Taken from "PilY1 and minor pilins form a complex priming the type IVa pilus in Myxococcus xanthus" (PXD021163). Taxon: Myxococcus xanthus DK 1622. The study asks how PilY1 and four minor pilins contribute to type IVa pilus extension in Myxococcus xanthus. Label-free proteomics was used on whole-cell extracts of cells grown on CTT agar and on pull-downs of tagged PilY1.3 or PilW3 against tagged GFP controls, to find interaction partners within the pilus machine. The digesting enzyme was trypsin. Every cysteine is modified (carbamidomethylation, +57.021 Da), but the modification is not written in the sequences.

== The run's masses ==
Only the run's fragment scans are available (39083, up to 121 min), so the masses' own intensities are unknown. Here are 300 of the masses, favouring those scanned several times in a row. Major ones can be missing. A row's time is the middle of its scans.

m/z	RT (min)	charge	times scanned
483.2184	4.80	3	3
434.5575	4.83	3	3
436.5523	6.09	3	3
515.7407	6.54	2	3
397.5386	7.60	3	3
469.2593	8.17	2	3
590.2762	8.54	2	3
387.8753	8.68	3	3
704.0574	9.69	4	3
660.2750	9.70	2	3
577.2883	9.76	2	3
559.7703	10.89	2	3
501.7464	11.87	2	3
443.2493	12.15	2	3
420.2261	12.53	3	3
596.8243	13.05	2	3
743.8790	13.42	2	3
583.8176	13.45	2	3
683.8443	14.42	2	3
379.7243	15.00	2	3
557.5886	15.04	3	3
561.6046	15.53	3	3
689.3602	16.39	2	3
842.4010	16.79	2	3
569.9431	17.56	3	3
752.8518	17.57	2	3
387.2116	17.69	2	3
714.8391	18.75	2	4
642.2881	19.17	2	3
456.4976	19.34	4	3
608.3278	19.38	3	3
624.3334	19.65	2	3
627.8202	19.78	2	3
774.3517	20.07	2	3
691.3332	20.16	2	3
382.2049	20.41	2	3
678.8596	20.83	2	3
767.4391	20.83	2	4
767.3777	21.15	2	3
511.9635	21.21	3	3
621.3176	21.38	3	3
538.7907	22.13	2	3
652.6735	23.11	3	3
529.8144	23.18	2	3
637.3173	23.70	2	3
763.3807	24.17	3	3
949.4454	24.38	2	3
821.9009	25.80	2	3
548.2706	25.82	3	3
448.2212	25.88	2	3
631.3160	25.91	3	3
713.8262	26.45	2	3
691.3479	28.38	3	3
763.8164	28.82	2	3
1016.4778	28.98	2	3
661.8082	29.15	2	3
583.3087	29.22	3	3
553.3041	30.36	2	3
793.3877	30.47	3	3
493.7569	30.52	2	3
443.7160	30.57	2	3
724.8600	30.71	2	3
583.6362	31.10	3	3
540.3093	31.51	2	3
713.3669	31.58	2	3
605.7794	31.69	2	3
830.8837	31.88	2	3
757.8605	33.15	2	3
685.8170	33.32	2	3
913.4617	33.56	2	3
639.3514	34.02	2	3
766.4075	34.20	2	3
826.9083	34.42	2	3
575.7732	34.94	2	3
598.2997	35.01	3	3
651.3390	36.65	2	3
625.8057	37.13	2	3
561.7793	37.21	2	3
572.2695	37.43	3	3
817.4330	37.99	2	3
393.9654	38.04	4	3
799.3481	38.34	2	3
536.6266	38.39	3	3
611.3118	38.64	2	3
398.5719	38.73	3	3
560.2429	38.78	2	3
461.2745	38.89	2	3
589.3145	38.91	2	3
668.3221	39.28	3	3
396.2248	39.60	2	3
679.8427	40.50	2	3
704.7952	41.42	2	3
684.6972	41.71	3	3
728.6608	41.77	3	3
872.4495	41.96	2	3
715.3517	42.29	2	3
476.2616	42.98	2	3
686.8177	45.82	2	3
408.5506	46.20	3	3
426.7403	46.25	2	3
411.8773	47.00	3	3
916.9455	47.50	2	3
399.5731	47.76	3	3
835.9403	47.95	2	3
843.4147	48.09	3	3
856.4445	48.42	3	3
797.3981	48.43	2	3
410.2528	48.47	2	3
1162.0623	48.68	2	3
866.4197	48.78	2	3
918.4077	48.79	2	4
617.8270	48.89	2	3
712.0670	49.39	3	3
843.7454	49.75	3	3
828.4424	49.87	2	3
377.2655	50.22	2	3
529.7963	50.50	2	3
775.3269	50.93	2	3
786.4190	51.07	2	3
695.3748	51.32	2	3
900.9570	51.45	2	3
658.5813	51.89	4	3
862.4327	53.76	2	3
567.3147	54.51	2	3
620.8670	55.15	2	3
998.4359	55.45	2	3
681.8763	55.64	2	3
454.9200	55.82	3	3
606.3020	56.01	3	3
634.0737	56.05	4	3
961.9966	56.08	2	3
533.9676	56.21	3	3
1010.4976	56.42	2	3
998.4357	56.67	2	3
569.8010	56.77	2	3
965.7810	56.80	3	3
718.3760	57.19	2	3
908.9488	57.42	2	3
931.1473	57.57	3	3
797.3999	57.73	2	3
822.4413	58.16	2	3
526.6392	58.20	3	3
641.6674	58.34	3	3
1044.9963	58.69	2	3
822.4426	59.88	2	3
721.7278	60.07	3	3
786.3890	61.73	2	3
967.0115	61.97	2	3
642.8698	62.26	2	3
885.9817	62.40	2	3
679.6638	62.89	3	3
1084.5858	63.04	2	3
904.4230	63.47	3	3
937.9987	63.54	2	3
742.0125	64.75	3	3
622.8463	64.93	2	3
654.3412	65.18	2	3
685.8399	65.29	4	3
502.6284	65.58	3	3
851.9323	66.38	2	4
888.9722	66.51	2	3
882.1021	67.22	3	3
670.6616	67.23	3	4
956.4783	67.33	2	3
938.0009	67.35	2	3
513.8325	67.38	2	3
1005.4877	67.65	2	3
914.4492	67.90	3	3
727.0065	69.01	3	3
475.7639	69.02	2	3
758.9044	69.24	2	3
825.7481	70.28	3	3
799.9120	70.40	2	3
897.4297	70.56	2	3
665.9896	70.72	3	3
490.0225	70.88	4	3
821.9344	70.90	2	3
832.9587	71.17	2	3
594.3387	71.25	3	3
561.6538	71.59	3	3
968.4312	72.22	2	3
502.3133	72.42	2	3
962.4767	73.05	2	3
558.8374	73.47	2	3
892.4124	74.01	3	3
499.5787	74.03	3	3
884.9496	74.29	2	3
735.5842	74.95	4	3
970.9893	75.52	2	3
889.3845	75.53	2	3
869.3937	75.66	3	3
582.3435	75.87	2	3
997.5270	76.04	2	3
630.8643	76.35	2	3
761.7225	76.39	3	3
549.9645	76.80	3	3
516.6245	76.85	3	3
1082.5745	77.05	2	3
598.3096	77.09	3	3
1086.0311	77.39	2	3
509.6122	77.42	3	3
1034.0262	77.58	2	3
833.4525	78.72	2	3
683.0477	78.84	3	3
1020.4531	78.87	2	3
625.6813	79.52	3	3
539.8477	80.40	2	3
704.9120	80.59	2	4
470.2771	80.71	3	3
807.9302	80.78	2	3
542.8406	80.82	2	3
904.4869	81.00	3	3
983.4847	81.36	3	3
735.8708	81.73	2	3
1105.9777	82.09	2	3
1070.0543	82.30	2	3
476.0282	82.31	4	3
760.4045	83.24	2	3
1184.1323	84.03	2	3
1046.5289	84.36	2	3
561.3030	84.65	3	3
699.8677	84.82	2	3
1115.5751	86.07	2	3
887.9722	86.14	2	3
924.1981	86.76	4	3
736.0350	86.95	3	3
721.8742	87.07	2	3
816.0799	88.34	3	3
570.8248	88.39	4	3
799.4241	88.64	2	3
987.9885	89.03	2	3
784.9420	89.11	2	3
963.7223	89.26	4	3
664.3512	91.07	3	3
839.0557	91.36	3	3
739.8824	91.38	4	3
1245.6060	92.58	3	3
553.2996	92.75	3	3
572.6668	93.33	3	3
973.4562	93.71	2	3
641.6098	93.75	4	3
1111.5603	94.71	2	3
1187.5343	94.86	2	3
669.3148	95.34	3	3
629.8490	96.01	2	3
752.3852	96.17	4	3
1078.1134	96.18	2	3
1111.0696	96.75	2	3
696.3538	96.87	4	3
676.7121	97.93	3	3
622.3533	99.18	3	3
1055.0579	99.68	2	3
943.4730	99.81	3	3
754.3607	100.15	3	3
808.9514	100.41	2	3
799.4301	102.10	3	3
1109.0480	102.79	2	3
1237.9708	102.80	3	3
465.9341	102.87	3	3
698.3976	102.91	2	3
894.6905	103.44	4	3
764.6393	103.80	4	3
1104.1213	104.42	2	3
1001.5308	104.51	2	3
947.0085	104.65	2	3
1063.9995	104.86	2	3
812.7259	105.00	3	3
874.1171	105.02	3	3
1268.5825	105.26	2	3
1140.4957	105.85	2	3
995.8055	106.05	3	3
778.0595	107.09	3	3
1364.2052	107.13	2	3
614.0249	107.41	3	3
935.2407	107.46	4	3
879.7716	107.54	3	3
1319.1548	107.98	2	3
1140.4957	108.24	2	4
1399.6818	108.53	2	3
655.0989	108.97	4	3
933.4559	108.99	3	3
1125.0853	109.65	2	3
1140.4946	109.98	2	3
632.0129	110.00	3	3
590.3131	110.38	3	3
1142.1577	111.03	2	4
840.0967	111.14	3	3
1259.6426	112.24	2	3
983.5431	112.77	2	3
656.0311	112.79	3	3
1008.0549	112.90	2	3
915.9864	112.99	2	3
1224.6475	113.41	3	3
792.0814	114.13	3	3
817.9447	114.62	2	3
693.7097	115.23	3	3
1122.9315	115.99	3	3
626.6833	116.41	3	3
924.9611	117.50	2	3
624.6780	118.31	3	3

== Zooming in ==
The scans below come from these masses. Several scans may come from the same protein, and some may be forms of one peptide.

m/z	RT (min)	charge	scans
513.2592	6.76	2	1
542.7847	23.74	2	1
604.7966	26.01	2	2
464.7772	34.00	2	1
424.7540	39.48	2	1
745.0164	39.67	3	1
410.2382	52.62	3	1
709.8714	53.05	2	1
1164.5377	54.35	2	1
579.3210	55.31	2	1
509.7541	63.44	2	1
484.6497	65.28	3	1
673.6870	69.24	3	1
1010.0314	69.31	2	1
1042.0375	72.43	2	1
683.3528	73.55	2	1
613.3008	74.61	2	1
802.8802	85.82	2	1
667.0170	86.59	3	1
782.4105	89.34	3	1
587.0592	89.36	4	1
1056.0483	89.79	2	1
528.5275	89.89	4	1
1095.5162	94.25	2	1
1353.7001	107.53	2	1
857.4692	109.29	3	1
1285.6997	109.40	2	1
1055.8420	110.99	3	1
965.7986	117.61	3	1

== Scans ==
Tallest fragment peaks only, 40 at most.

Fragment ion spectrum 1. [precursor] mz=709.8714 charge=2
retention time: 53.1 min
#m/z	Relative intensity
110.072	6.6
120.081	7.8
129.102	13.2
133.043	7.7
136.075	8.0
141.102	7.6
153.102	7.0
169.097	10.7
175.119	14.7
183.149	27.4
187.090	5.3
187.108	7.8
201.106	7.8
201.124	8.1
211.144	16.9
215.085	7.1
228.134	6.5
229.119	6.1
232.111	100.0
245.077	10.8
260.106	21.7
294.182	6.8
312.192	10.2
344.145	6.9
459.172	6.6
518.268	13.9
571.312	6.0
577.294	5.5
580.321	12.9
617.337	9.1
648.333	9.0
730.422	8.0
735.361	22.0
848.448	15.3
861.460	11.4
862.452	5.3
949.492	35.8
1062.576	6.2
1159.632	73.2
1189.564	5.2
Rank 1: CVPLTLSASEVSR
Probability: 99%
Competing matches: -
Source protein: Glucosylglycerol-phosphate synthase (BHS09_06120, A0AAE6FX59)
Assigned peaks: 232.111 -> a2, 1159.632 -> y11, 949.492 -> y9, 183.149 -> internal PL-CO, 735.361 -> y7, 260.106 -> b2, 211.144 -> internal PL, 848.448 -> y8, 175.119 -> y1, 580.321 -> y11(2+), 169.097 -> internal VS-H2O, 312.192 -> internal PLT, 648.333 -> y6, 201.124 -> internal LS, 187.108 -> internal VS, 133.043 -> a1, 294.182 -> internal PLT-H2O, 1062.576 -> y10, 229.119 -> internal EV, 571.312 -> y11-H2O(2+), 577.294 -> y5
Further peaks fit a co-eluting peptide: DVDEVMLVGGQTR/2 at m/z 709.85, with 459.172 -> b4, 518.268 -> y5, 617.337 -> y6, 730.422 -> y7, 861.460 -> y8

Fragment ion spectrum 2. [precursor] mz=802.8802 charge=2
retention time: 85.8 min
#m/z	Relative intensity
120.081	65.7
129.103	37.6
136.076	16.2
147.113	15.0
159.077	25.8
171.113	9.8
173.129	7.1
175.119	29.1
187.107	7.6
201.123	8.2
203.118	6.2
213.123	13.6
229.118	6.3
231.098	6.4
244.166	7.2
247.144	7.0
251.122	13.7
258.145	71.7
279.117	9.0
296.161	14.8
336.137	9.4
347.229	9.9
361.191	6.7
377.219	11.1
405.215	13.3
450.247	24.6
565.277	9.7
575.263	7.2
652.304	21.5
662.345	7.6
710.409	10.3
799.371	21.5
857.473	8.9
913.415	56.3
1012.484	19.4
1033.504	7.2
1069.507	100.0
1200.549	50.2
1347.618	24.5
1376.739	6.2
Rank 1: TGVFMGVNFSDFQR
Probability: 99%
Competing matches: -
Source protein: Polyketide synthase type I (MXAN_4301, Q1D4E7)
Assigned peaks: 1069.507 -> y9, 258.145 -> b3, 120.081 -> imm F, 913.415 -> y7, 1200.549 -> y10, 175.119 -> y1, 159.077 -> b2, 450.247 -> y3, 1347.618 -> y11, 652.304 -> y5, 799.371 -> y6, 1012.484 -> y8, 251.122 -> internal FM-CO, 405.215 -> b4, 377.219 -> a4, 565.277 -> y4, 336.137 -> internal FMG, 279.117 -> internal FM, 575.263 -> b6-H2O, 247.144 -> internal VF, 361.191 -> internal VNF

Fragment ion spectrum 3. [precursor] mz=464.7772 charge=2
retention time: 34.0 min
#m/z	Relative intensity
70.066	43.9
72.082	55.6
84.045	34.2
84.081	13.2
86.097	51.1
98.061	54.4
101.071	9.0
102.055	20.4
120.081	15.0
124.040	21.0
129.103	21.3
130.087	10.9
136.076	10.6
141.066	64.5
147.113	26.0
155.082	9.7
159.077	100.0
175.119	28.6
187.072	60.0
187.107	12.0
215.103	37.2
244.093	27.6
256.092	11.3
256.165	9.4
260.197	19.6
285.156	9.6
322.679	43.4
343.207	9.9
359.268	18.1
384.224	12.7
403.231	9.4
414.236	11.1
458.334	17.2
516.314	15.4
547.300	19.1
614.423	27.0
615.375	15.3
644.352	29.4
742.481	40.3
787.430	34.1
Rank 1: GEGAGVVVLK
Probability: 99%
Competing matches: -
Source protein: Polyketide synthase type I (MXAN_4301, Q1D4E7)
Assigned peaks: 159.077 -> a2, 187.072 -> b2, 72.082 -> imm V, 86.097 -> imm L/I, 742.481 -> y8, 84.045 -> imm E-H2O, 244.093 -> b3, 614.423 -> y6, 147.113 -> y1, 129.103 -> y1-H2O, 102.055 -> imm E, 260.197 -> y2, 359.268 -> y3, 458.334 -> y4, 84.081 -> imm K-NH3, 130.087 -> y1-NH3, 285.156 -> internal GAGV, 256.165 -> internal GVV

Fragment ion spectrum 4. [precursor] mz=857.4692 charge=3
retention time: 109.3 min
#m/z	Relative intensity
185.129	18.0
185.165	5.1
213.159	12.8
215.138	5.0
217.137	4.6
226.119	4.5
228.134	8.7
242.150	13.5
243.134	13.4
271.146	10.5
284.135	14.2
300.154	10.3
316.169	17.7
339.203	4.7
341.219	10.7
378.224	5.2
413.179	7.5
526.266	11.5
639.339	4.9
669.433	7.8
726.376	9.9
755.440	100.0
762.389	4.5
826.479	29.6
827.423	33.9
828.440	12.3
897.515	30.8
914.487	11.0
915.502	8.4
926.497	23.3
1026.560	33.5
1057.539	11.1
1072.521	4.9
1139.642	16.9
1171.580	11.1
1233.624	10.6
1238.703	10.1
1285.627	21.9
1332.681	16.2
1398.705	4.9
Rank 1: AGIVSTSLGGAN(+0.98)GFVVLEAAPAAVLER
Probability: 80%
Competing matches: -
Source protein: Polyketide synthase type I (MXAN_4301, Q1D4E7), if the peptide is right
Assigned peaks: 755.440 -> y7, 1026.560 -> y10, 897.515 -> y9, 826.479 -> y8, 1139.642 -> y11, 1332.681 -> b15, 242.150 -> b3, 243.134 -> internal LE, 213.159 -> internal IV, 914.487 -> b11, 341.219 -> b4, 1238.703 -> y12, 228.134 -> internal LGG, 378.224 -> y7(2+), 185.165 -> internal IV-CO, 215.138 -> internal LE-CO, 339.203 -> internal PAAV

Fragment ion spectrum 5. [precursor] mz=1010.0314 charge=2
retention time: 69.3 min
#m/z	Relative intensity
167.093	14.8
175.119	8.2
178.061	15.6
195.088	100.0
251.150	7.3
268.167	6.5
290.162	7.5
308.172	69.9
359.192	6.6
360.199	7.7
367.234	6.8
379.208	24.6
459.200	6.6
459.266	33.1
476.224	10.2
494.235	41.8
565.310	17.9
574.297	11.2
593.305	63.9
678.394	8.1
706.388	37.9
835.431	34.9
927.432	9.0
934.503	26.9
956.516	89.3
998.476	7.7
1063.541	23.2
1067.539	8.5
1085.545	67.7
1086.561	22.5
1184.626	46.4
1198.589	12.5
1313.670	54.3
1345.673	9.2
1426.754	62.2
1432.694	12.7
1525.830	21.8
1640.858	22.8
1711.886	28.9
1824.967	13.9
Rank 1: GHLADVLEVEPATLDVQGR
Probability: 99%
Competing matches: -
Source protein: Polyketide synthase type I (MXAN_4301, Q1D4E7)
Assigned peaks: 195.088 -> b2, 956.516 -> y9, 308.172 -> b3, 593.305 -> b6, 1426.754 -> y13, 1313.670 -> y12, 1184.626 -> y11, 494.235 -> b5, 706.388 -> b7, 835.431 -> b8, 459.266 -> y4, 1711.886 -> y16, 934.503 -> b9, 379.208 -> b4, 1063.541 -> b10, 1640.858 -> y15, 1525.830 -> y14, 565.310 -> a6, 167.093 -> a2, 1824.967 -> y17, 574.297 -> y5, 476.224 -> b5-H2O, 1067.539 -> y10-H2O, 175.119 -> y1, 678.394 -> a7, 360.199 -> y3, 290.162 -> b3-H2O, 251.150 -> internal HL
Further peaks fit a co-eluting peptide: ASLSTESFISASSFQETTK/2 at m/z 1010.99, with 359.192 -> b4, 998.476 -> y9, 1198.589 -> y11, 1432.694 -> y13

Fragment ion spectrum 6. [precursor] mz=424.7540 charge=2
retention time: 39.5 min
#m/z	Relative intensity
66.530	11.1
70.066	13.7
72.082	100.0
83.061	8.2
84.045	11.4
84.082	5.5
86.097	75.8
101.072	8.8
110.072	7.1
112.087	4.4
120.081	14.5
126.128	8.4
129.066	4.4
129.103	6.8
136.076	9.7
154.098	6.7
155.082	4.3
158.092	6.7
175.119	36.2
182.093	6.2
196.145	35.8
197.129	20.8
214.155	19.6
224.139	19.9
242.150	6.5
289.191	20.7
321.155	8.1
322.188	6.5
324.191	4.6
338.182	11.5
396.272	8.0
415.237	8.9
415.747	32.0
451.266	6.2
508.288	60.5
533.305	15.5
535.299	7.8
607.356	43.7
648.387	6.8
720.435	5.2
Rank 1: QLVGLYR
Probability: 99%
Competing matches: -
Source protein: Glucosylglycerol-phosphate synthase (BHS09_06120, A0AAE6FX59)
Assigned peaks: 72.082 -> imm V, 86.097 -> imm L/I, 508.288 -> y4, 607.356 -> y5, 175.119 -> y1, 415.747 -> p-H2O(2+), 224.139 -> b2-H2O, 214.155 -> a2, 338.182 -> y2, 84.045 -> imm Q-NH3, 136.076 -> imm Y, 101.072 -> a1, 321.155 -> y2-NH3, 158.092 -> y1-NH3, 242.150 -> b2, 451.266 -> y3, 720.435 -> y6, 324.191 -> b3-NH3, 112.087 -> imm R-NH3

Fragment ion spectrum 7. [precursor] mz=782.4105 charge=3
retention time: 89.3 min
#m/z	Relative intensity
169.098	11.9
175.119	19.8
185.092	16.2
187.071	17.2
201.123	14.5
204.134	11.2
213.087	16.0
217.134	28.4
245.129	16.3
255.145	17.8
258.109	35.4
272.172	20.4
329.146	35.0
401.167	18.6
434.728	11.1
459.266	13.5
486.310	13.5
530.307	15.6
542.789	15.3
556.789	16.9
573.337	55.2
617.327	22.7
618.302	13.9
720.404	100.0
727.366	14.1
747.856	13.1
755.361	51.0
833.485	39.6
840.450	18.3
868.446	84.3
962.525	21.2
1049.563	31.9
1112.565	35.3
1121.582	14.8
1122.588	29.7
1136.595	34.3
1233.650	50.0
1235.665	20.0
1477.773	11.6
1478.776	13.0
Rank 1: IGYFHHIPFPSSEIFSTLPR
Probability: 99%
Competing matches: -
Source protein: Glucosylglycerol-phosphate synthase (BHS09_06120, A0AAE6FX59)
Assigned peaks: 720.404 -> y6, 868.446 -> b7, 573.337 -> y5, 755.361 -> b6, 1233.650 -> y11, 833.485 -> y7, 1112.565 -> b9, 1136.595 -> y10, 1049.563 -> y9, 217.134 -> internal PF-CO, 617.327 -> y11(2+), 962.525 -> y8, 272.172 -> y2, 175.119 -> y1, 401.167 -> internal PSSE, 840.450 -> a7, 255.145 -> y2-NH3, 556.789 -> b9(2+), 245.129 -> internal PF, 185.092 -> internal PS, 727.366 -> a6, 618.302 -> b5, 486.310 -> y4, 747.856 -> b13-H2O(2+), 1478.776 -> y13 iso1, 1477.773 -> y13, 434.728 -> b7(2+)

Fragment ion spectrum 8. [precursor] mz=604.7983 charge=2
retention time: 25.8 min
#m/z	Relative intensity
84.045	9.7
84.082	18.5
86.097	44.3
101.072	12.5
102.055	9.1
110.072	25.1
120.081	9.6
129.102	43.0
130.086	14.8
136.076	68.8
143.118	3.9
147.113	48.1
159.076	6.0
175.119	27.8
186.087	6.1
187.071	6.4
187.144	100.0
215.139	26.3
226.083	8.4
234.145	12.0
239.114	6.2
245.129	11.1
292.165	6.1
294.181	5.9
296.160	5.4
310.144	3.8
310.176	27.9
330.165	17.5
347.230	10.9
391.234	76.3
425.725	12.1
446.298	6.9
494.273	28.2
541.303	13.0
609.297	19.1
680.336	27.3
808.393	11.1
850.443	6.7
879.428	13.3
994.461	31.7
Rank 1: TLDAQADGYVR
Probability: 99%
Competing matches: -
Source protein: Polyketide synthase type I (MXAN_4301, Q1D4E7)
Assigned peaks: 187.144 -> a2, 136.076 -> imm Y, 86.097 -> imm L/I, 994.461 -> y9, 494.273 -> y4, 175.119 -> y1, 680.336 -> y6, 215.139 -> b2, 609.297 -> y5, 330.165 -> b3, 879.428 -> y8, 101.072 -> imm Q, 808.393 -> y7, 84.045 -> imm Q-NH3, 187.071 -> internal DA, 159.076 -> internal DA-CO

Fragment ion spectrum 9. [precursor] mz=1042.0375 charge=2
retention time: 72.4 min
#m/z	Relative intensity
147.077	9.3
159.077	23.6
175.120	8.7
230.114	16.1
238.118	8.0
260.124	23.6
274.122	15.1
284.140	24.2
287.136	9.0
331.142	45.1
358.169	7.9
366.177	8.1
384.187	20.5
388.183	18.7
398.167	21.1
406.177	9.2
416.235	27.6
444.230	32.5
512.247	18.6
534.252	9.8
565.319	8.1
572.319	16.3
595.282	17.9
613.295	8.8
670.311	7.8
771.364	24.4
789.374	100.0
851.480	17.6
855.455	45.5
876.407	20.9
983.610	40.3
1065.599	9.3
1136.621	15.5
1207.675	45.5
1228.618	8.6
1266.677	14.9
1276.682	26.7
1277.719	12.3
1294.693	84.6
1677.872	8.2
Rank 1: ICGLKPWPLAASPGTQGATGT
Probability: 99%
Competing matches: -
Source protein: GNAT family N-acetyltransferase (MXAN_0316, Q1DFH7)
Assigned peaks: 789.374 -> y9, 1294.693 -> b12, 1207.675 -> b11, 855.455 -> b7, 331.142 -> b3, 444.230 -> b4, 416.235 -> a4, 1276.682 -> b12-H2O, 771.364 -> y9-H2O, 284.140 -> internal PW, 159.077 -> y2-H2O, 260.124 -> y3-H2O, 876.407 -> y10, 384.187 -> internal PGTQ, 388.183 -> y5-H2O, 512.247 -> internal PGTQGA, 572.319 -> b5, 230.114 -> internal TQ, 1136.621 -> b10, 274.122 -> b2, 534.252 -> y6, 1065.599 -> b9, 287.136 -> internal GTQ, 1228.618 -> y14, 1677.872 -> b16, 358.169 -> internal TQGA

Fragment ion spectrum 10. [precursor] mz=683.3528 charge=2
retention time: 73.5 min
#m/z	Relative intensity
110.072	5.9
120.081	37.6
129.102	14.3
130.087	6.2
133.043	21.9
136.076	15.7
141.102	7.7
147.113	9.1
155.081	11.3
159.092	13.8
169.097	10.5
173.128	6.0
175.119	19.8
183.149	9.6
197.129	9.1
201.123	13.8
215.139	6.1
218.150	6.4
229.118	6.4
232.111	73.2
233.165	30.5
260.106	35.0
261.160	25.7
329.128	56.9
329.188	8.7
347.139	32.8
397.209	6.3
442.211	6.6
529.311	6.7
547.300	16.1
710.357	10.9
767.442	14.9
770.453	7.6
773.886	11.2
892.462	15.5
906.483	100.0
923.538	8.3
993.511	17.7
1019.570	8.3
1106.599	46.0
Rank 1: CVSLPVYPFQR
Probability: 99%
Competing matches: -
Source protein: Polyketide synthase type I (MXAN_4301, Q1D4E7)
Assigned peaks: 906.483 -> y7, 232.111 -> a2, 329.128 -> b3-H2O, 1106.599 -> y9, 120.081 -> imm F, 260.106 -> b2, 347.139 -> b3, 133.043 -> a1, 175.119 -> y1, 547.300 -> y4, 136.076 -> imm Y, 201.123 -> internal SL, 710.357 -> y5, 197.129 -> internal PV, 1019.570 -> y8, 442.211 -> b4-H2O, 173.128 -> internal SL-CO

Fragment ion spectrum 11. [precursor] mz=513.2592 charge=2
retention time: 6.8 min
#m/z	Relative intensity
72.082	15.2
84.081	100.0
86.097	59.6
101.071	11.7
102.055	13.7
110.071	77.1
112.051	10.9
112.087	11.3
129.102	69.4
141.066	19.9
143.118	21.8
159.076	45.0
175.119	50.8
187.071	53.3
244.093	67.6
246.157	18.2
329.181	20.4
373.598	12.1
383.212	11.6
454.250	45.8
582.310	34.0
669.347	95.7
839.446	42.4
Rank 1: GEGLSQAHAR
Probability: 99%
Competing matches: -
Source protein: GNAT family N-acetyltransferase (MXAN_0316, Q1DFH7)
Assigned peaks: 669.347 -> y6, 110.071 -> imm H, 244.093 -> b3, 86.097 -> imm L/I, 187.071 -> b2, 175.119 -> y1, 454.250 -> y4, 159.076 -> a2, 839.446 -> y8, 582.310 -> y5, 329.181 -> internal LSQ, 246.157 -> y2, 102.055 -> imm E, 101.071 -> imm Q, 383.212 -> y3, 112.087 -> imm R-NH3

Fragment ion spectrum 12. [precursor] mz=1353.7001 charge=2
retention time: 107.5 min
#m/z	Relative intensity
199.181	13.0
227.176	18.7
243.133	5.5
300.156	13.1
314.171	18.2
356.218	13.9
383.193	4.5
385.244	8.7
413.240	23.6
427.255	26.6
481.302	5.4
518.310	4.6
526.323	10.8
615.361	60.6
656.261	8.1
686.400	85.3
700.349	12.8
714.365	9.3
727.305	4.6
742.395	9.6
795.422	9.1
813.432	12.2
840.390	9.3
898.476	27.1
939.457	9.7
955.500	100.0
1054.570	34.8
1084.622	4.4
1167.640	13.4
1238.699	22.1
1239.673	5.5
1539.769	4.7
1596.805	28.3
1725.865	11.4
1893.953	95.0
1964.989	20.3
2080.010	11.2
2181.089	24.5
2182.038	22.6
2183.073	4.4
Rank 1: ILEAVTDAPAEGWDALVGPDAPPFVR
Probability: 99%
Competing matches: -
Source protein: GNAT family N-acetyltransferase (MXAN_0316, Q1DFH7)
Assigned peaks: 955.500 -> y9, 1893.953 -> y18, 686.400 -> y6, 615.361 -> y5, 1054.570 -> y10, 1596.805 -> y15, 898.476 -> y8, 427.255 -> b4, 2181.089 -> y21, 413.240 -> internal LEAV, 1238.699 -> y12, 1964.989 -> y19, 227.176 -> b2, 314.171 -> internal LEA, 356.218 -> b3, 1167.640 -> y11, 300.156 -> internal EAV, 199.181 -> a2, 813.432 -> b8, 1725.865 -> y16, 2080.010 -> y20, 526.323 -> b5, 742.395 -> b7, 795.422 -> b8-H2O, 243.133 -> internal LE, 518.310 -> y4

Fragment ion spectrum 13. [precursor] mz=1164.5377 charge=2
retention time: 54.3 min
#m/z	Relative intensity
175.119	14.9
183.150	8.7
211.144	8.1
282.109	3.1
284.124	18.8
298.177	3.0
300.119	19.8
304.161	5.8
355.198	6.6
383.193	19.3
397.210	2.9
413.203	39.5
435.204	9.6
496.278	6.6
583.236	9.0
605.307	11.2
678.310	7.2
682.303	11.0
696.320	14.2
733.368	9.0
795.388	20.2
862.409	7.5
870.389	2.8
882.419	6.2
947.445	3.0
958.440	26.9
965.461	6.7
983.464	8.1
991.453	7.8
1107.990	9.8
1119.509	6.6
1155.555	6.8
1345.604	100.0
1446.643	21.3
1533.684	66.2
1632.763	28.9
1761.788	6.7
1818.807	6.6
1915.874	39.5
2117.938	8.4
Rank 1: LPSDPGEVSTPEQEEQGLMER
Probability: 99%
Competing matches: -
Source protein: Polyketide synthase type I (MXAN_4301, Q1D4E7)
Assigned peaks: 1345.604 -> y11, 1533.684 -> y13, 1915.874 -> y17, 413.203 -> b4, 1632.763 -> y14, 958.440 -> y17(2+), 1446.643 -> y12, 795.388 -> b8, 300.119 -> internal PSD, 383.193 -> internal PGEV, 284.124 -> internal PGE, 175.119 -> y1, 696.320 -> b7, 605.307 -> y5, 1107.990 -> y20(2+), 435.204 -> y3, 583.236 -> internal PSDPGE, 733.368 -> y6, 183.150 -> a2, 2117.938 -> y19, 983.464 -> b10, 211.144 -> b2, 991.453 -> y8, 862.409 -> y7, 678.310 -> b7-H2O, 1761.788 -> y15, 965.461 -> b10-H2O, 1818.807 -> y16, 1119.509 -> y9, 882.419 -> b9, 304.161 -> y2, 282.109 -> internal PSD-H2O, 298.177 -> b3

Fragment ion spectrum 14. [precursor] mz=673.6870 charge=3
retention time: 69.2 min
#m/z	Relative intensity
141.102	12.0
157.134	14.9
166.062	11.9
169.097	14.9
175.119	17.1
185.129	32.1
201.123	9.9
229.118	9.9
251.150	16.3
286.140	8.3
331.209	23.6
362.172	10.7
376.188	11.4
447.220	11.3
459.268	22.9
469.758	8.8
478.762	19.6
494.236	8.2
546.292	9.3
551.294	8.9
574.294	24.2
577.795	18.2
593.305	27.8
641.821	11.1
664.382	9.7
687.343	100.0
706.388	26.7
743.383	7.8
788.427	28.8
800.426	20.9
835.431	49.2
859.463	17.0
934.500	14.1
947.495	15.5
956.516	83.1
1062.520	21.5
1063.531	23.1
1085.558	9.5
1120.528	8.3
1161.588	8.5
Same neutral mass as scan 5, in a different charge state and at about the same time. Shared peaks include that scan's b6, b7, b8, b9, y1, y4, y5 and y9.
Rank 1: GHLADVLEVEPATLDVQGR
Probability: 99%
Competing matches: -
Source protein: Polyketide synthase type I (MXAN_4301, Q1D4E7)
Assigned peaks: 956.516 -> y9, 835.431 -> b8, 788.427 -> y7, 593.305 -> b6, 706.388 -> b7, 574.294 -> y5, 459.268 -> y4, 478.762 -> y9(2+), 175.119 -> y1, 859.463 -> y8, 251.150 -> internal HL, 169.097 -> internal PA, 934.500 -> b9, 141.102 -> internal PA-CO, 201.123 -> internal EV-CO, 229.118 -> internal EV, 1085.558 -> y10, 469.758 -> y9-H2O(2+), 286.140 -> internal ADV, 494.236 -> b5
Further peaks fit a co-eluting peptide: IAVDFLPSGDGVR/2 at m/z 673.36, with 185.129 -> b2, 331.209 -> y3, 546.292 -> b5, 687.343 -> y7, 800.426 -> y8, 947.495 -> y9, 1062.520 -> y10, 1161.588 -> y11

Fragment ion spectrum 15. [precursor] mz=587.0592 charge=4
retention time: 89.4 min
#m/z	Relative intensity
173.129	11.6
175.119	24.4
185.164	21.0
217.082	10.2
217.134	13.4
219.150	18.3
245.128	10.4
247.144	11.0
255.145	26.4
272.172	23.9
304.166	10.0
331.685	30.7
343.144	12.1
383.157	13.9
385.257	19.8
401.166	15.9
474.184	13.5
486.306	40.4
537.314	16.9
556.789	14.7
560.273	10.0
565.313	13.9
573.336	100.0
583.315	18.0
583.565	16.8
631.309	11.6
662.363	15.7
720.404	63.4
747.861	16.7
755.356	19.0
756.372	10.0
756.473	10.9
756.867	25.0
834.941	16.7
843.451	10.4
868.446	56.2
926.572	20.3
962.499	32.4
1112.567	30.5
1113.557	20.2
The same neutral mass as scan 7, at another charge and at about the same time. Recurring here: that scan's b7, b9, b9(2+), y1, y2, y4, y5 and y6.
Rank 1: IGYFHHIPFPSSEIFSTLPR
Probability: 99%
Competing matches: -
Source protein: Glucosylglycerol-phosphate synthase (BHS09_06120, A0AAE6FX59)
Assigned peaks: 573.336 -> y5, 720.404 -> y6, 868.446 -> b7, 486.306 -> y4, 1112.567 -> b9, 255.145 -> y2-NH3, 756.867 -> b13(2+), 175.119 -> y1, 272.172 -> y2, 385.257 -> y3, 755.356 -> b6, 747.861 -> b13-H2O(2+), 401.166 -> internal PSSE, 556.789 -> b9(2+), 217.134 -> internal PF-CO, 245.128 -> internal PF, 217.082 -> internal SE

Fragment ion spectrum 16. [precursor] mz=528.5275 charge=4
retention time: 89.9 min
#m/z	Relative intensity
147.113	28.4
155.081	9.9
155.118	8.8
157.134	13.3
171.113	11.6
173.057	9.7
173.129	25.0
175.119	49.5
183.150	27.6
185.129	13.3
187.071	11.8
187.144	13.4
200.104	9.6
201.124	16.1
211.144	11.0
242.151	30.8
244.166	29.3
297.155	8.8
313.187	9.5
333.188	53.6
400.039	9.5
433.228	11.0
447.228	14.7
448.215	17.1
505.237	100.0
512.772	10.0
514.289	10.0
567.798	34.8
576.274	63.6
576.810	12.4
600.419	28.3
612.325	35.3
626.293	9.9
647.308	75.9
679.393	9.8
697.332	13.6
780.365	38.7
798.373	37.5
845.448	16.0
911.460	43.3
Rank 1: DARPDAATLLQAAAVAAGDASR
Probability: 99%
Competing matches: -
Source protein: Polyketide synthase type I (MXAN_4301, Q1D4E7)
Assigned peaks: 505.237 -> y5, 647.308 -> y7, 576.274 -> y6, 333.188 -> y3, 175.119 -> y1, 911.460 -> b9, 780.365 -> b8-H2O, 798.373 -> b8, 612.325 -> b12(2+), 567.798 -> b11-H2O(2+), 242.151 -> internal LQ, 448.215 -> y4, 447.228 -> b9-H2O(2+), 697.332 -> b7, 576.810 -> b11(2+), 187.071 -> b2, 171.113 -> internal AV, 512.772 -> b10(2+), 626.293 -> b6, 173.057 -> internal GD, 200.104 -> internal QA, 313.187 -> internal LQA

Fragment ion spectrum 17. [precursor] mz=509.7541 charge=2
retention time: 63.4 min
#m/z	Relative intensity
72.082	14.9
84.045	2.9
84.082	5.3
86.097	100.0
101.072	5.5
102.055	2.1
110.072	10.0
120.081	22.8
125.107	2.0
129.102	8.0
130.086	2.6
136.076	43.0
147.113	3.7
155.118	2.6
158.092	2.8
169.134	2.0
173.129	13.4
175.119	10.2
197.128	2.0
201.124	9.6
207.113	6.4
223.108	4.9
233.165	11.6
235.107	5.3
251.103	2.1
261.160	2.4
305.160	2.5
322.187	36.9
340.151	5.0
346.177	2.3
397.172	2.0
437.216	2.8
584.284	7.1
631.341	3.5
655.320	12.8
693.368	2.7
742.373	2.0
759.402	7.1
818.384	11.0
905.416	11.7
Rank 1: LSYAFDFR
Probability: 99%
Competing matches: -
Source protein: Polyketide synthase type I (MXAN_4301, Q1D4E7)
Assigned peaks: 86.097 -> imm L/I, 136.076 -> imm Y, 322.187 -> y2, 120.081 -> imm F, 173.129 -> a2, 655.320 -> y5, 905.416 -> y7, 818.384 -> y6, 175.119 -> y1, 201.124 -> b2, 584.284 -> y4, 207.113 -> internal YA-CO, 235.107 -> internal YA, 223.108 -> internal SY-CO, 437.216 -> y3, 158.092 -> y1-NH3, 305.160 -> y2-NH3, 346.177 -> b3-H2O, 251.103 -> internal SY

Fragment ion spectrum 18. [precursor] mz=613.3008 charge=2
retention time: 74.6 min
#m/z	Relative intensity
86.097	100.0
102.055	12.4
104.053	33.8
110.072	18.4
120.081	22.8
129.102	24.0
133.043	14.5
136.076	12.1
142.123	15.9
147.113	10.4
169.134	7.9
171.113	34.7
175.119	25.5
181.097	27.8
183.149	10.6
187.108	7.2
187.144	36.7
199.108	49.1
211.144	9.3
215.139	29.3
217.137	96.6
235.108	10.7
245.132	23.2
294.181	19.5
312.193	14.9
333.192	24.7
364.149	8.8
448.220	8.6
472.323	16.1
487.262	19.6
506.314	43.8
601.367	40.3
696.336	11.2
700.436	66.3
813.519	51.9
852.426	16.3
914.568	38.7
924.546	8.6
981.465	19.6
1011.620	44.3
Rank 1: MLEGVTFDWK
Probability: 99%
Competing matches: -
Source protein: Glucosylglycerol-phosphate synthase (BHS09_06120, A0AAE6FX59)
Assigned peaks: 86.097 -> imm L/I, 217.137 -> a2, 104.053 -> imm M, 333.192 -> y2, 129.102 -> y1-H2O, 245.132 -> b2, 120.081 -> imm F, 981.465 -> y8, 852.426 -> y7, 102.055 -> imm E, 696.336 -> y5, 147.113 -> y1, 364.149 -> internal TFD, 448.220 -> y3
Further peaks fit a co-eluting peptide: LTPTIVEVVVR/2 at m/z 613.38, with 175.119 -> y1, 215.139 -> b2, 312.193 -> b3, 472.323 -> y4, 601.367 -> y5, 700.436 -> y6, 813.519 -> y7, 914.568 -> y8, 1011.620 -> y9

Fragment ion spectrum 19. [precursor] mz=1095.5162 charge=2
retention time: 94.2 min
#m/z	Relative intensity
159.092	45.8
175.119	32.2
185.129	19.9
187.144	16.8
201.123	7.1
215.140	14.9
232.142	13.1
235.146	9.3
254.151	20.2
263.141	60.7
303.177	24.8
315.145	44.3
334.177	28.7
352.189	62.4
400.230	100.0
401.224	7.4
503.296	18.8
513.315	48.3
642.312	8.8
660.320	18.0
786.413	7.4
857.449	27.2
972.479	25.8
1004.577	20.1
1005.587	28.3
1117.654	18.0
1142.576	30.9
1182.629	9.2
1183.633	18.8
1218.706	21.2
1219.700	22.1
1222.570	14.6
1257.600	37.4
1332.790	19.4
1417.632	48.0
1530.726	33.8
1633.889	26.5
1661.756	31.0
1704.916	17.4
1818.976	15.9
Rank 1: TLWQMLCDGIDATGDIPAGR
Probability: 99%
Competing matches: -
Source protein: Polyketide synthase type I (MXAN_4301, Q1D4E7)
Assigned peaks: 400.230 -> y4, 513.315 -> y5, 1417.632 -> y14, 159.092 -> imm W, 315.145 -> internal WQ, 1257.600 -> y13, 1530.726 -> y15, 175.119 -> y1, 1661.756 -> y16, 1142.576 -> y12, 857.449 -> y9, 972.479 -> y10, 303.177 -> y3, 660.320 -> b5, 187.144 -> a2, 215.140 -> b2, 232.142 -> y2, 642.312 -> b5-H2O, 786.413 -> y8, 401.224 -> b3

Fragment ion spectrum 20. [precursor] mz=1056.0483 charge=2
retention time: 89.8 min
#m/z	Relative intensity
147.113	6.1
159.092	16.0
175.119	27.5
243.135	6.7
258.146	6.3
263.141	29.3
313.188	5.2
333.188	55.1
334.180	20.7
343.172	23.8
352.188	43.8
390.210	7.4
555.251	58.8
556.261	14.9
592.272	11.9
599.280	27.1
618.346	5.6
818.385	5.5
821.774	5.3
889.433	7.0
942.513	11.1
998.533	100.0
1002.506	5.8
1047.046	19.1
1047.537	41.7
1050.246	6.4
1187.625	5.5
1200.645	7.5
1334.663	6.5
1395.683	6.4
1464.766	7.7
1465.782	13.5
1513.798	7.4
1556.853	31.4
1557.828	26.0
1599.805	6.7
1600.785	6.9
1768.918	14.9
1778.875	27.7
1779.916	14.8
Rank 1: DARPDAATLLQAAAVAAGDASR
Probability: 90%
Competing matches: -
Source protein: Polyketide synthase type I (MXAN_4301, Q1D4E7)
Assigned peaks: 998.533 -> y21(2+), 555.251 -> b5, 333.188 -> y3, 1047.537 -> p-NH3(2+), 1556.853 -> y17, 175.119 -> y1, 343.172 -> b3, 1047.046 -> p-H2O(2+), 1768.918 -> y19, 313.188 -> internal LQA

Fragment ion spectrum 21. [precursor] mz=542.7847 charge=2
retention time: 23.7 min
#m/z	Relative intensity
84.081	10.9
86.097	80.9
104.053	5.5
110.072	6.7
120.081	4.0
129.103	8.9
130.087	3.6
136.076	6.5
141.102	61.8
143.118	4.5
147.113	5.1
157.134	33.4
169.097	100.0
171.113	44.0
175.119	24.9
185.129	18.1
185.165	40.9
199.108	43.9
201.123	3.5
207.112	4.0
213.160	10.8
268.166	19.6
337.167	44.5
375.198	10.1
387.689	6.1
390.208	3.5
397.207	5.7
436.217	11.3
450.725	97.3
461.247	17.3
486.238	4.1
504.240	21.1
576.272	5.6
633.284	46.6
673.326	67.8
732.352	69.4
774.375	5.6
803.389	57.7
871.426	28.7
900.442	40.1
Rank 1: LAPAVEEAER
Probability: 99%
Competing matches: -
Source protein: GNAT family N-acetyltransferase (MXAN_0316, Q1DFH7)
Assigned peaks: 169.097 -> internal AP, 450.725 -> y8(2+), 86.097 -> imm L/I, 732.352 -> y6, 141.102 -> internal AP-CO, 803.389 -> y7, 633.284 -> y5, 171.113 -> internal AV, 900.442 -> y8, 157.134 -> a2, 175.119 -> y1, 504.240 -> y4, 268.166 -> internal PAV, 185.129 -> b2, 375.198 -> y3, 397.207 -> internal PAVE, 143.118 -> internal AV-CO, 486.238 -> y9(2+)

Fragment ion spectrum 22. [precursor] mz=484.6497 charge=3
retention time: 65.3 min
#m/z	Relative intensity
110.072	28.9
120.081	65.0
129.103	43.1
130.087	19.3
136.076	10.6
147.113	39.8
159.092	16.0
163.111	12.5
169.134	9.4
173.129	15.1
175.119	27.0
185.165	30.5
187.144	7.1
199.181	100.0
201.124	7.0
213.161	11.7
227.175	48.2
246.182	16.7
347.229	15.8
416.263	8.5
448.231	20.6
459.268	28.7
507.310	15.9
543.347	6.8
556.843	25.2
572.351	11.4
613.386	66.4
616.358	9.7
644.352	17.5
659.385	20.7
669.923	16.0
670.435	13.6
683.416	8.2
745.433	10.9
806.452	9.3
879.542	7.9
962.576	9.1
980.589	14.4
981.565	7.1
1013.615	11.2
Rank 1: LLLVSNRLPVTVK
Probability: 99%
Competing matches: -
Source protein: Glucosylglycerol-phosphate synthase (BHS09_06120, A0AAE6FX59)
Assigned peaks: 199.181 -> a2, 613.386 -> y11(2+), 227.175 -> b2, 129.103 -> y1-H2O, 147.113 -> y1, 185.165 -> internal LV-CO, 556.843 -> y10(2+), 130.087 -> y1-NH3, 246.182 -> y2, 669.923 -> y12(2+), 507.310 -> y9(2+), 347.229 -> y3, 173.129 -> internal VT-CO, 213.161 -> internal LV, 1013.615 -> y9, 201.124 -> internal VT, 543.347 -> y5
Further peaks fit a co-eluting peptide: QRYPVFSLGNLR/3 at m/z 483.94, with 175.119 -> y1, 448.231 -> b3, 459.268 -> y4, 572.351 -> y5, 644.352 -> b5, 659.385 -> y6, 806.452 -> y7

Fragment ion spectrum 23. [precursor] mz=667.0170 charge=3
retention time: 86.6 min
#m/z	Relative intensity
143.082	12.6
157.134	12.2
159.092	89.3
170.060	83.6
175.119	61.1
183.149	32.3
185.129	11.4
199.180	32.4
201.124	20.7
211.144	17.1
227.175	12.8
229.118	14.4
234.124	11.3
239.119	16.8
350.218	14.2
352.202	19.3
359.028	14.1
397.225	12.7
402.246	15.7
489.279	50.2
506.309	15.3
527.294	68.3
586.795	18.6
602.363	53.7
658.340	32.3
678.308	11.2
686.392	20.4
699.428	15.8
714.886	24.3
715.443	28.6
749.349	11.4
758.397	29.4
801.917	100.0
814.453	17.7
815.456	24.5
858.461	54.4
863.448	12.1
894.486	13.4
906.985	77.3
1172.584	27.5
Rank 1: WPLSSLFDAAPDRPGTIR
Probability: 99%
Competing matches: -
Source protein: Polyketide synthase type I (MXAN_4301, Q1D4E7)
Assigned peaks: 801.917 -> y15(2+), 159.092 -> imm W, 906.985 -> y17(2+), 527.294 -> y10(2+), 175.119 -> y1, 858.461 -> y16(2+), 658.340 -> y12(2+), 183.149 -> internal PL-CO, 758.397 -> y14(2+), 714.886 -> y13(2+), 201.124 -> internal LS, 814.453 -> y7, 211.144 -> internal PL, 699.428 -> y6, 350.218 -> y6(2+), 894.486 -> y8-NH3, 397.225 -> b3, 143.082 -> internal AA

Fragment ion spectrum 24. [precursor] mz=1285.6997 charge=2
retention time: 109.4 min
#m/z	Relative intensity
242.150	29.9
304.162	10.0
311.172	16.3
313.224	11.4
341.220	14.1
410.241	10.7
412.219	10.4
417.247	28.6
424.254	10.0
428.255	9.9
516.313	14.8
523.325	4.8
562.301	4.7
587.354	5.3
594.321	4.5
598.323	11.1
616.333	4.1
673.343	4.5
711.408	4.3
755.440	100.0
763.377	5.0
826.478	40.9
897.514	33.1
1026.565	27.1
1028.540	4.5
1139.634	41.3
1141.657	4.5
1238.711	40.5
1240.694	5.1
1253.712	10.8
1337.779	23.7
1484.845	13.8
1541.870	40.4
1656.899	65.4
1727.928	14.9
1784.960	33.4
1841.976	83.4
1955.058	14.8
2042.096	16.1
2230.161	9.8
Rank 1: AGIVSTSLGGAN(+0.98)GFVVLEAAPAAVLER
Probability: 99%
Competing matches: -
Source protein: Polyketide synthase type I (MXAN_4301, Q1D4E7)
Assigned peaks: 755.440 -> y7, 1841.976 -> y19, 1656.899 -> y16, 1139.634 -> y11, 826.478 -> y8, 1238.711 -> y12, 1541.870 -> y15, 1784.960 -> y18, 897.514 -> y9, 242.150 -> b3, 417.247 -> y3, 1026.565 -> y10, 1337.779 -> y13, 311.172 -> internal AAPA, 2042.096 -> y21, 1727.928 -> y17, 516.313 -> y4, 1955.058 -> y20, 341.220 -> b4, 1484.845 -> y14, 313.224 -> a4, 598.323 -> b7-H2O, 410.241 -> b5-H2O, 304.162 -> y2, 428.255 -> b5, 2230.161 -> y23, 587.354 -> y5, 711.408 -> b8-H2O, 616.333 -> b7

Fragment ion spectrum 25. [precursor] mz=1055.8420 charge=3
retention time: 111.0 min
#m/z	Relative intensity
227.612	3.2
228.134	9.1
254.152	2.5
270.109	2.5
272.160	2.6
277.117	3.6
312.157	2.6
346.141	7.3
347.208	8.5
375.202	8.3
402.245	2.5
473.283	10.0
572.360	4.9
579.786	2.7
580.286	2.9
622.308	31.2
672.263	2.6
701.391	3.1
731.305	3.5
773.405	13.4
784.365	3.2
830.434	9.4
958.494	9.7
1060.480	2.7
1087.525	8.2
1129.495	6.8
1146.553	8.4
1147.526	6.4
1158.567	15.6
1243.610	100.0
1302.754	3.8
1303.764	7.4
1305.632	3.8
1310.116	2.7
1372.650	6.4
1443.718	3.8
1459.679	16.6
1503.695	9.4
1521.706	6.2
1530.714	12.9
Rank 1: VGAFPMGIDAQAFESIASEPGMQEEVANLR selected as M+1
Probability: 90%
Competing matches: -
Assigned peaks: 1243.610 -> y11, 622.308 -> y11(2+), 1459.679 -> y13, 1158.567 -> b12, 773.405 -> b8, 1530.714 -> y14, 473.283 -> y4, 958.494 -> y8, 830.434 -> y7, 1503.695 -> b15-H2O, 228.134 -> b3, 347.208 -> a4, 1146.553 -> y10, 375.202 -> b4, 1087.525 -> b11, 1372.650 -> y12, 1521.706 -> b15, 572.360 -> y5, 1305.632 -> b13, 277.117 -> internal FE, 701.391 -> y6, 672.263 -> internal PGMQEE, 272.160 -> internal SIA, 254.152 -> internal SIA-H2O, 402.245 -> y3

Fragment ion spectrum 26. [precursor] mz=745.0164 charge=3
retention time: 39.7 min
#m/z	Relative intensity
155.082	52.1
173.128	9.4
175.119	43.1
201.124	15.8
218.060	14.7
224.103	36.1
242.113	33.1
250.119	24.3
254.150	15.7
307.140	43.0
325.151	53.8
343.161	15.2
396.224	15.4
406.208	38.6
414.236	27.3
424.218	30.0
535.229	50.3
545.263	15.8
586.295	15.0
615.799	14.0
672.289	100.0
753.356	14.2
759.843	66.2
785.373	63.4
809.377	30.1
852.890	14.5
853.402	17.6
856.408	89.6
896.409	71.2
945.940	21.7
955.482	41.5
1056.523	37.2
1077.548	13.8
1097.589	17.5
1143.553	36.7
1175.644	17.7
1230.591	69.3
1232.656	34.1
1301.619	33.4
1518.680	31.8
Rank 1: GPSTVSSVGCASSTVALHEACR
Probability: 99%
Competing matches: -
Source protein: Polyketide synthase type I (MXAN_4301, Q1D4E7)
Assigned peaks: 672.289 -> y5, 856.408 -> y7, 896.409 -> y17(2+), 1230.591 -> y11, 759.843 -> y14(2+), 785.373 -> y6, 325.151 -> b4-H2O, 155.082 -> b2, 535.229 -> y4, 175.119 -> y1, 955.482 -> y8, 1056.523 -> y9, 1143.553 -> y10, 224.103 -> b3-H2O, 1301.619 -> y12, 242.113 -> b3, 1518.680 -> y14, 809.377 -> y15(2+), 424.218 -> b5-H2O, 945.940 -> y18(2+), 201.124 -> internal TV, 343.161 -> b4, 218.060 -> internal GC, 852.890 -> y16(2+), 615.799 -> y11(2+), 173.128 -> internal TV-CO

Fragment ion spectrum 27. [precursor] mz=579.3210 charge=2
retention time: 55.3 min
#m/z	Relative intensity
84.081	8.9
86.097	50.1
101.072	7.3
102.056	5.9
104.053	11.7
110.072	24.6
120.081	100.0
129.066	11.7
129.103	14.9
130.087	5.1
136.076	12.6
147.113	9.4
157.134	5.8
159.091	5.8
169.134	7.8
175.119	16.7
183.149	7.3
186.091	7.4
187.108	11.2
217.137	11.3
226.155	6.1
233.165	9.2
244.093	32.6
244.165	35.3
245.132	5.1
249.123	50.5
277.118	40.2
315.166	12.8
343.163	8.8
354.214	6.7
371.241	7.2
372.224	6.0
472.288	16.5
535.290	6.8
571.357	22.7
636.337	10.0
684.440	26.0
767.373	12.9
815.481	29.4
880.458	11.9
Rank 1: GADVMLVTPVR
Probability: 99%
Competing matches: -
Source protein: Glucosylglycerol-phosphate synthase (BHS09_06120, A0AAE6FX59)
Assigned peaks: 86.097 -> imm L/I, 244.093 -> b3, 815.481 -> y7, 684.440 -> y6, 571.357 -> y5, 175.119 -> y1, 472.288 -> y4, 315.166 -> a4, 104.053 -> imm M, 129.066 -> b2, 343.163 -> b4, 101.072 -> a2, 371.241 -> y3, 354.214 -> y3-NH3
Further peaks fit a co-eluting peptide: FEIMTYGAPK/2 at m/z 578.79, with 147.113 -> y1, 244.165 -> y2, 277.118 -> b2, 372.224 -> y4, 535.290 -> y5, 636.337 -> y6, 767.373 -> y7, 880.458 -> y8

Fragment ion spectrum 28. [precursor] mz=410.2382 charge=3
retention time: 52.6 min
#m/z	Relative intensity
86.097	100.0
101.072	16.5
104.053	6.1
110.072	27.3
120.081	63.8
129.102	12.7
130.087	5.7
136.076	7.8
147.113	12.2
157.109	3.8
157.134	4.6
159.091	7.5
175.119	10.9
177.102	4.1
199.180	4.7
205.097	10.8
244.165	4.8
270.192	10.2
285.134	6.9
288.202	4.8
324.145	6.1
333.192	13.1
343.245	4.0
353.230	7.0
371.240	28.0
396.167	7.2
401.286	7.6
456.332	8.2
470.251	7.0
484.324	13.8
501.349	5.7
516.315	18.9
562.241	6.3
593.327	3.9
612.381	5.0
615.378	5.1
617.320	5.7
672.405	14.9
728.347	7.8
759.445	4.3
Rank 1: RITLQFHWK
Probability: 99%
Competing matches: -
Source protein: GNAT family N-acetyltransferase (MXAN_0316, Q1DFH7)
Assigned peaks: 86.097 -> imm L/I, 120.081 -> imm F, 371.240 -> b3, 110.072 -> imm H, 101.072 -> imm Q, 484.324 -> b4, 333.192 -> y2, 129.102 -> y1-H2O, 147.113 -> y1, 270.192 -> b2, 456.332 -> a4, 728.347 -> y5-NH3, 159.091 -> imm W, 353.230 -> b3-H2O, 470.251 -> y3, 285.134 -> internal FH, 324.145 -> internal HW, 130.087 -> y1-NH3, 617.320 -> y4, 612.381 -> b5, 759.445 -> b6, 343.245 -> a3

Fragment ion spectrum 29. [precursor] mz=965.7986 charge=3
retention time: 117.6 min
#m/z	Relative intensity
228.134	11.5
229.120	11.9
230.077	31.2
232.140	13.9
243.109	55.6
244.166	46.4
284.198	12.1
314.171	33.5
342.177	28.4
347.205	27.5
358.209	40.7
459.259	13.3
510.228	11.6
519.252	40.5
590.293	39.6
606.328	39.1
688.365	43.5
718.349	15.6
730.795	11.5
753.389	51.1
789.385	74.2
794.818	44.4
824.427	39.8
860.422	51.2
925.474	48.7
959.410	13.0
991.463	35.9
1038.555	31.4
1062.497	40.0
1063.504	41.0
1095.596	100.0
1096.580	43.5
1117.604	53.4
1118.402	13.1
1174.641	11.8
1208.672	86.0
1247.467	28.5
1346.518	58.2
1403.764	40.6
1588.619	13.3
Rank 1: DNYDMNHLDEVNQVLGLTAFFTNPK
Probability: 90%
Competing matches: -
Source protein: Lactonizing lipase (MXAN_5522, Q1D108)
Assigned peaks: 1095.596 -> y10, 1208.672 -> y11, 1346.518 -> b11, 243.109 -> internal NQ, 753.389 -> y6, 925.474 -> y8, 244.166 -> y2, 794.818 -> b13(2+), 358.209 -> y3, 824.427 -> y7, 606.328 -> y5, 1038.555 -> y9, 230.077 -> b2, 1247.467 -> b10, 342.177 -> internal VNQ, 1588.619 -> b13, 459.259 -> y4, 1118.402 -> b9, 284.198 -> internal LGL, 229.120 -> internal LD, 730.795 -> b12(2+), 228.134 -> internal QV

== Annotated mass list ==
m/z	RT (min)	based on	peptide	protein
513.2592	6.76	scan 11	GEGLSQAHAR	GNAT family N-acetyltransferase (Q1DFH7)
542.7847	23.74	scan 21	LAPAVEEAER	GNAT family N-acetyltransferase (Q1DFH7)
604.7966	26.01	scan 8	TLDAQADGYVR	Polyketide synthase type I (Q1D4E7)
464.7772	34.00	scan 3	GEGAGVVVLK	Polyketide synthase type I (Q1D4E7)
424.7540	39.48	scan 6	QLVGLYR	Glucosylglycerol-phosphate synthase (A0AAE6FX59)
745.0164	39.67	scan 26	GPSTVSSVGCASSTVALHEACR	Polyketide synthase type I (Q1D4E7)
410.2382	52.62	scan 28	RITLQFHWK	GNAT family N-acetyltransferase (Q1DFH7)
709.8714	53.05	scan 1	CVPLTLSASEVSR	Glucosylglycerol-phosphate synthase (A0AAE6FX59)
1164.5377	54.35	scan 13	LPSDPGEVSTPEQEEQGLMER	Polyketide synthase type I (Q1D4E7)
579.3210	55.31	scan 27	GADVMLVTPVR	Glucosylglycerol-phosphate synthase (A0AAE6FX59)
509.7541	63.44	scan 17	LSYAFDFR	Polyketide synthase type I (Q1D4E7)
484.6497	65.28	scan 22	LLLVSNRLPVTVK	Glucosylglycerol-phosphate synthase (A0AAE6FX59)
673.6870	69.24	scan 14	GHLADVLEVEPATLDVQGR	Polyketide synthase type I (Q1D4E7)
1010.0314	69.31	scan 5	GHLADVLEVEPATLDVQGR	Polyketide synthase type I (Q1D4E7)
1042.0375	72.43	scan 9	ICGLKPWPLAASPGTQGATGT	GNAT family N-acetyltransferase (Q1DFH7)
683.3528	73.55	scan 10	CVSLPVYPFQR	Polyketide synthase type I (Q1D4E7)
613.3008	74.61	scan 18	MLEGVTFDWK	Glucosylglycerol-phosphate synthase (A0AAE6FX59)
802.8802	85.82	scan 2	TGVFMGVNFSDFQR	Polyketide synthase type I (Q1D4E7)
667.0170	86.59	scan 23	WPLSSLFDAAPDRPGTIR	Polyketide synthase type I (Q1D4E7)
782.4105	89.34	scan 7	IGYFHHIPFPSSEIFSTLPR	Glucosylglycerol-phosphate synthase (A0AAE6FX59)
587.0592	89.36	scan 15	IGYFHHIPFPSSEIFSTLPR	Glucosylglycerol-phosphate synthase (A0AAE6FX59)
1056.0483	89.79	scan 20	DARPDAATLLQAAAVAAGDASR	Polyketide synthase type I (Q1D4E7)
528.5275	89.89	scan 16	DARPDAATLLQAAAVAAGDASR	Polyketide synthase type I (Q1D4E7)
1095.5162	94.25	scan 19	TLWQMLCDGIDATGDIPAGR	Polyketide synthase type I (Q1D4E7)
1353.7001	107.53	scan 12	ILEAVTDAPAEGWDALVGPDAPPFVR	GNAT family N-acetyltransferase (Q1DFH7)
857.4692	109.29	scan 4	AGIVSTSLGGAN(+0.98)GFVVLEAAPAAVLER (uncertain)	Polyketide synthase type I (Q1D4E7), if the peptide is right
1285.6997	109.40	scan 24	AGIVSTSLGGAN(+0.98)GFVVLEAAPAAVLER	Polyketide synthase type I (Q1D4E7)
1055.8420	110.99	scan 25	VGAFPMGIDAQAFESIASEPGMQEEVANLR selected as M+1	-
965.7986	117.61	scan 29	DNYDMNHLDEVNQVLGLTAFFTNPK	Lactonizing lipase (Q1D108)

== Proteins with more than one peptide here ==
- Scans 1, 6, 7, 15, 18, 22 and 27: 6 peptides of Glucosylglycerol-phosphate synthase (BHS09_06120, A0AAE6FX59). These scans cover residues 4-16, 73-85, 160-179, 354-371 and 568-577 of its 722 residues.
- Scans 2, 3, 5, 8, 10, 13, 14, 16, 17, 19, 20, 23, 24 and 26: 12 peptides of Polyketide synthase type I (MXAN_4301, Q1D4E7). These scans cover residues 48-85, 143-156, 182-211, 252-272, 433-459, 576-586, 605-626, 642-660 and 716-736 of its 761 residues. Scan 4 may belong here too.
- Scans 9, 11, 12, 21 and 28: 5 peptides of GNAT family N-acetyltransferase (MXAN_0316, Q1DFH7). These scans cover residues 11-36, 171-179, 220-229 and 369-399 of its 399 residues.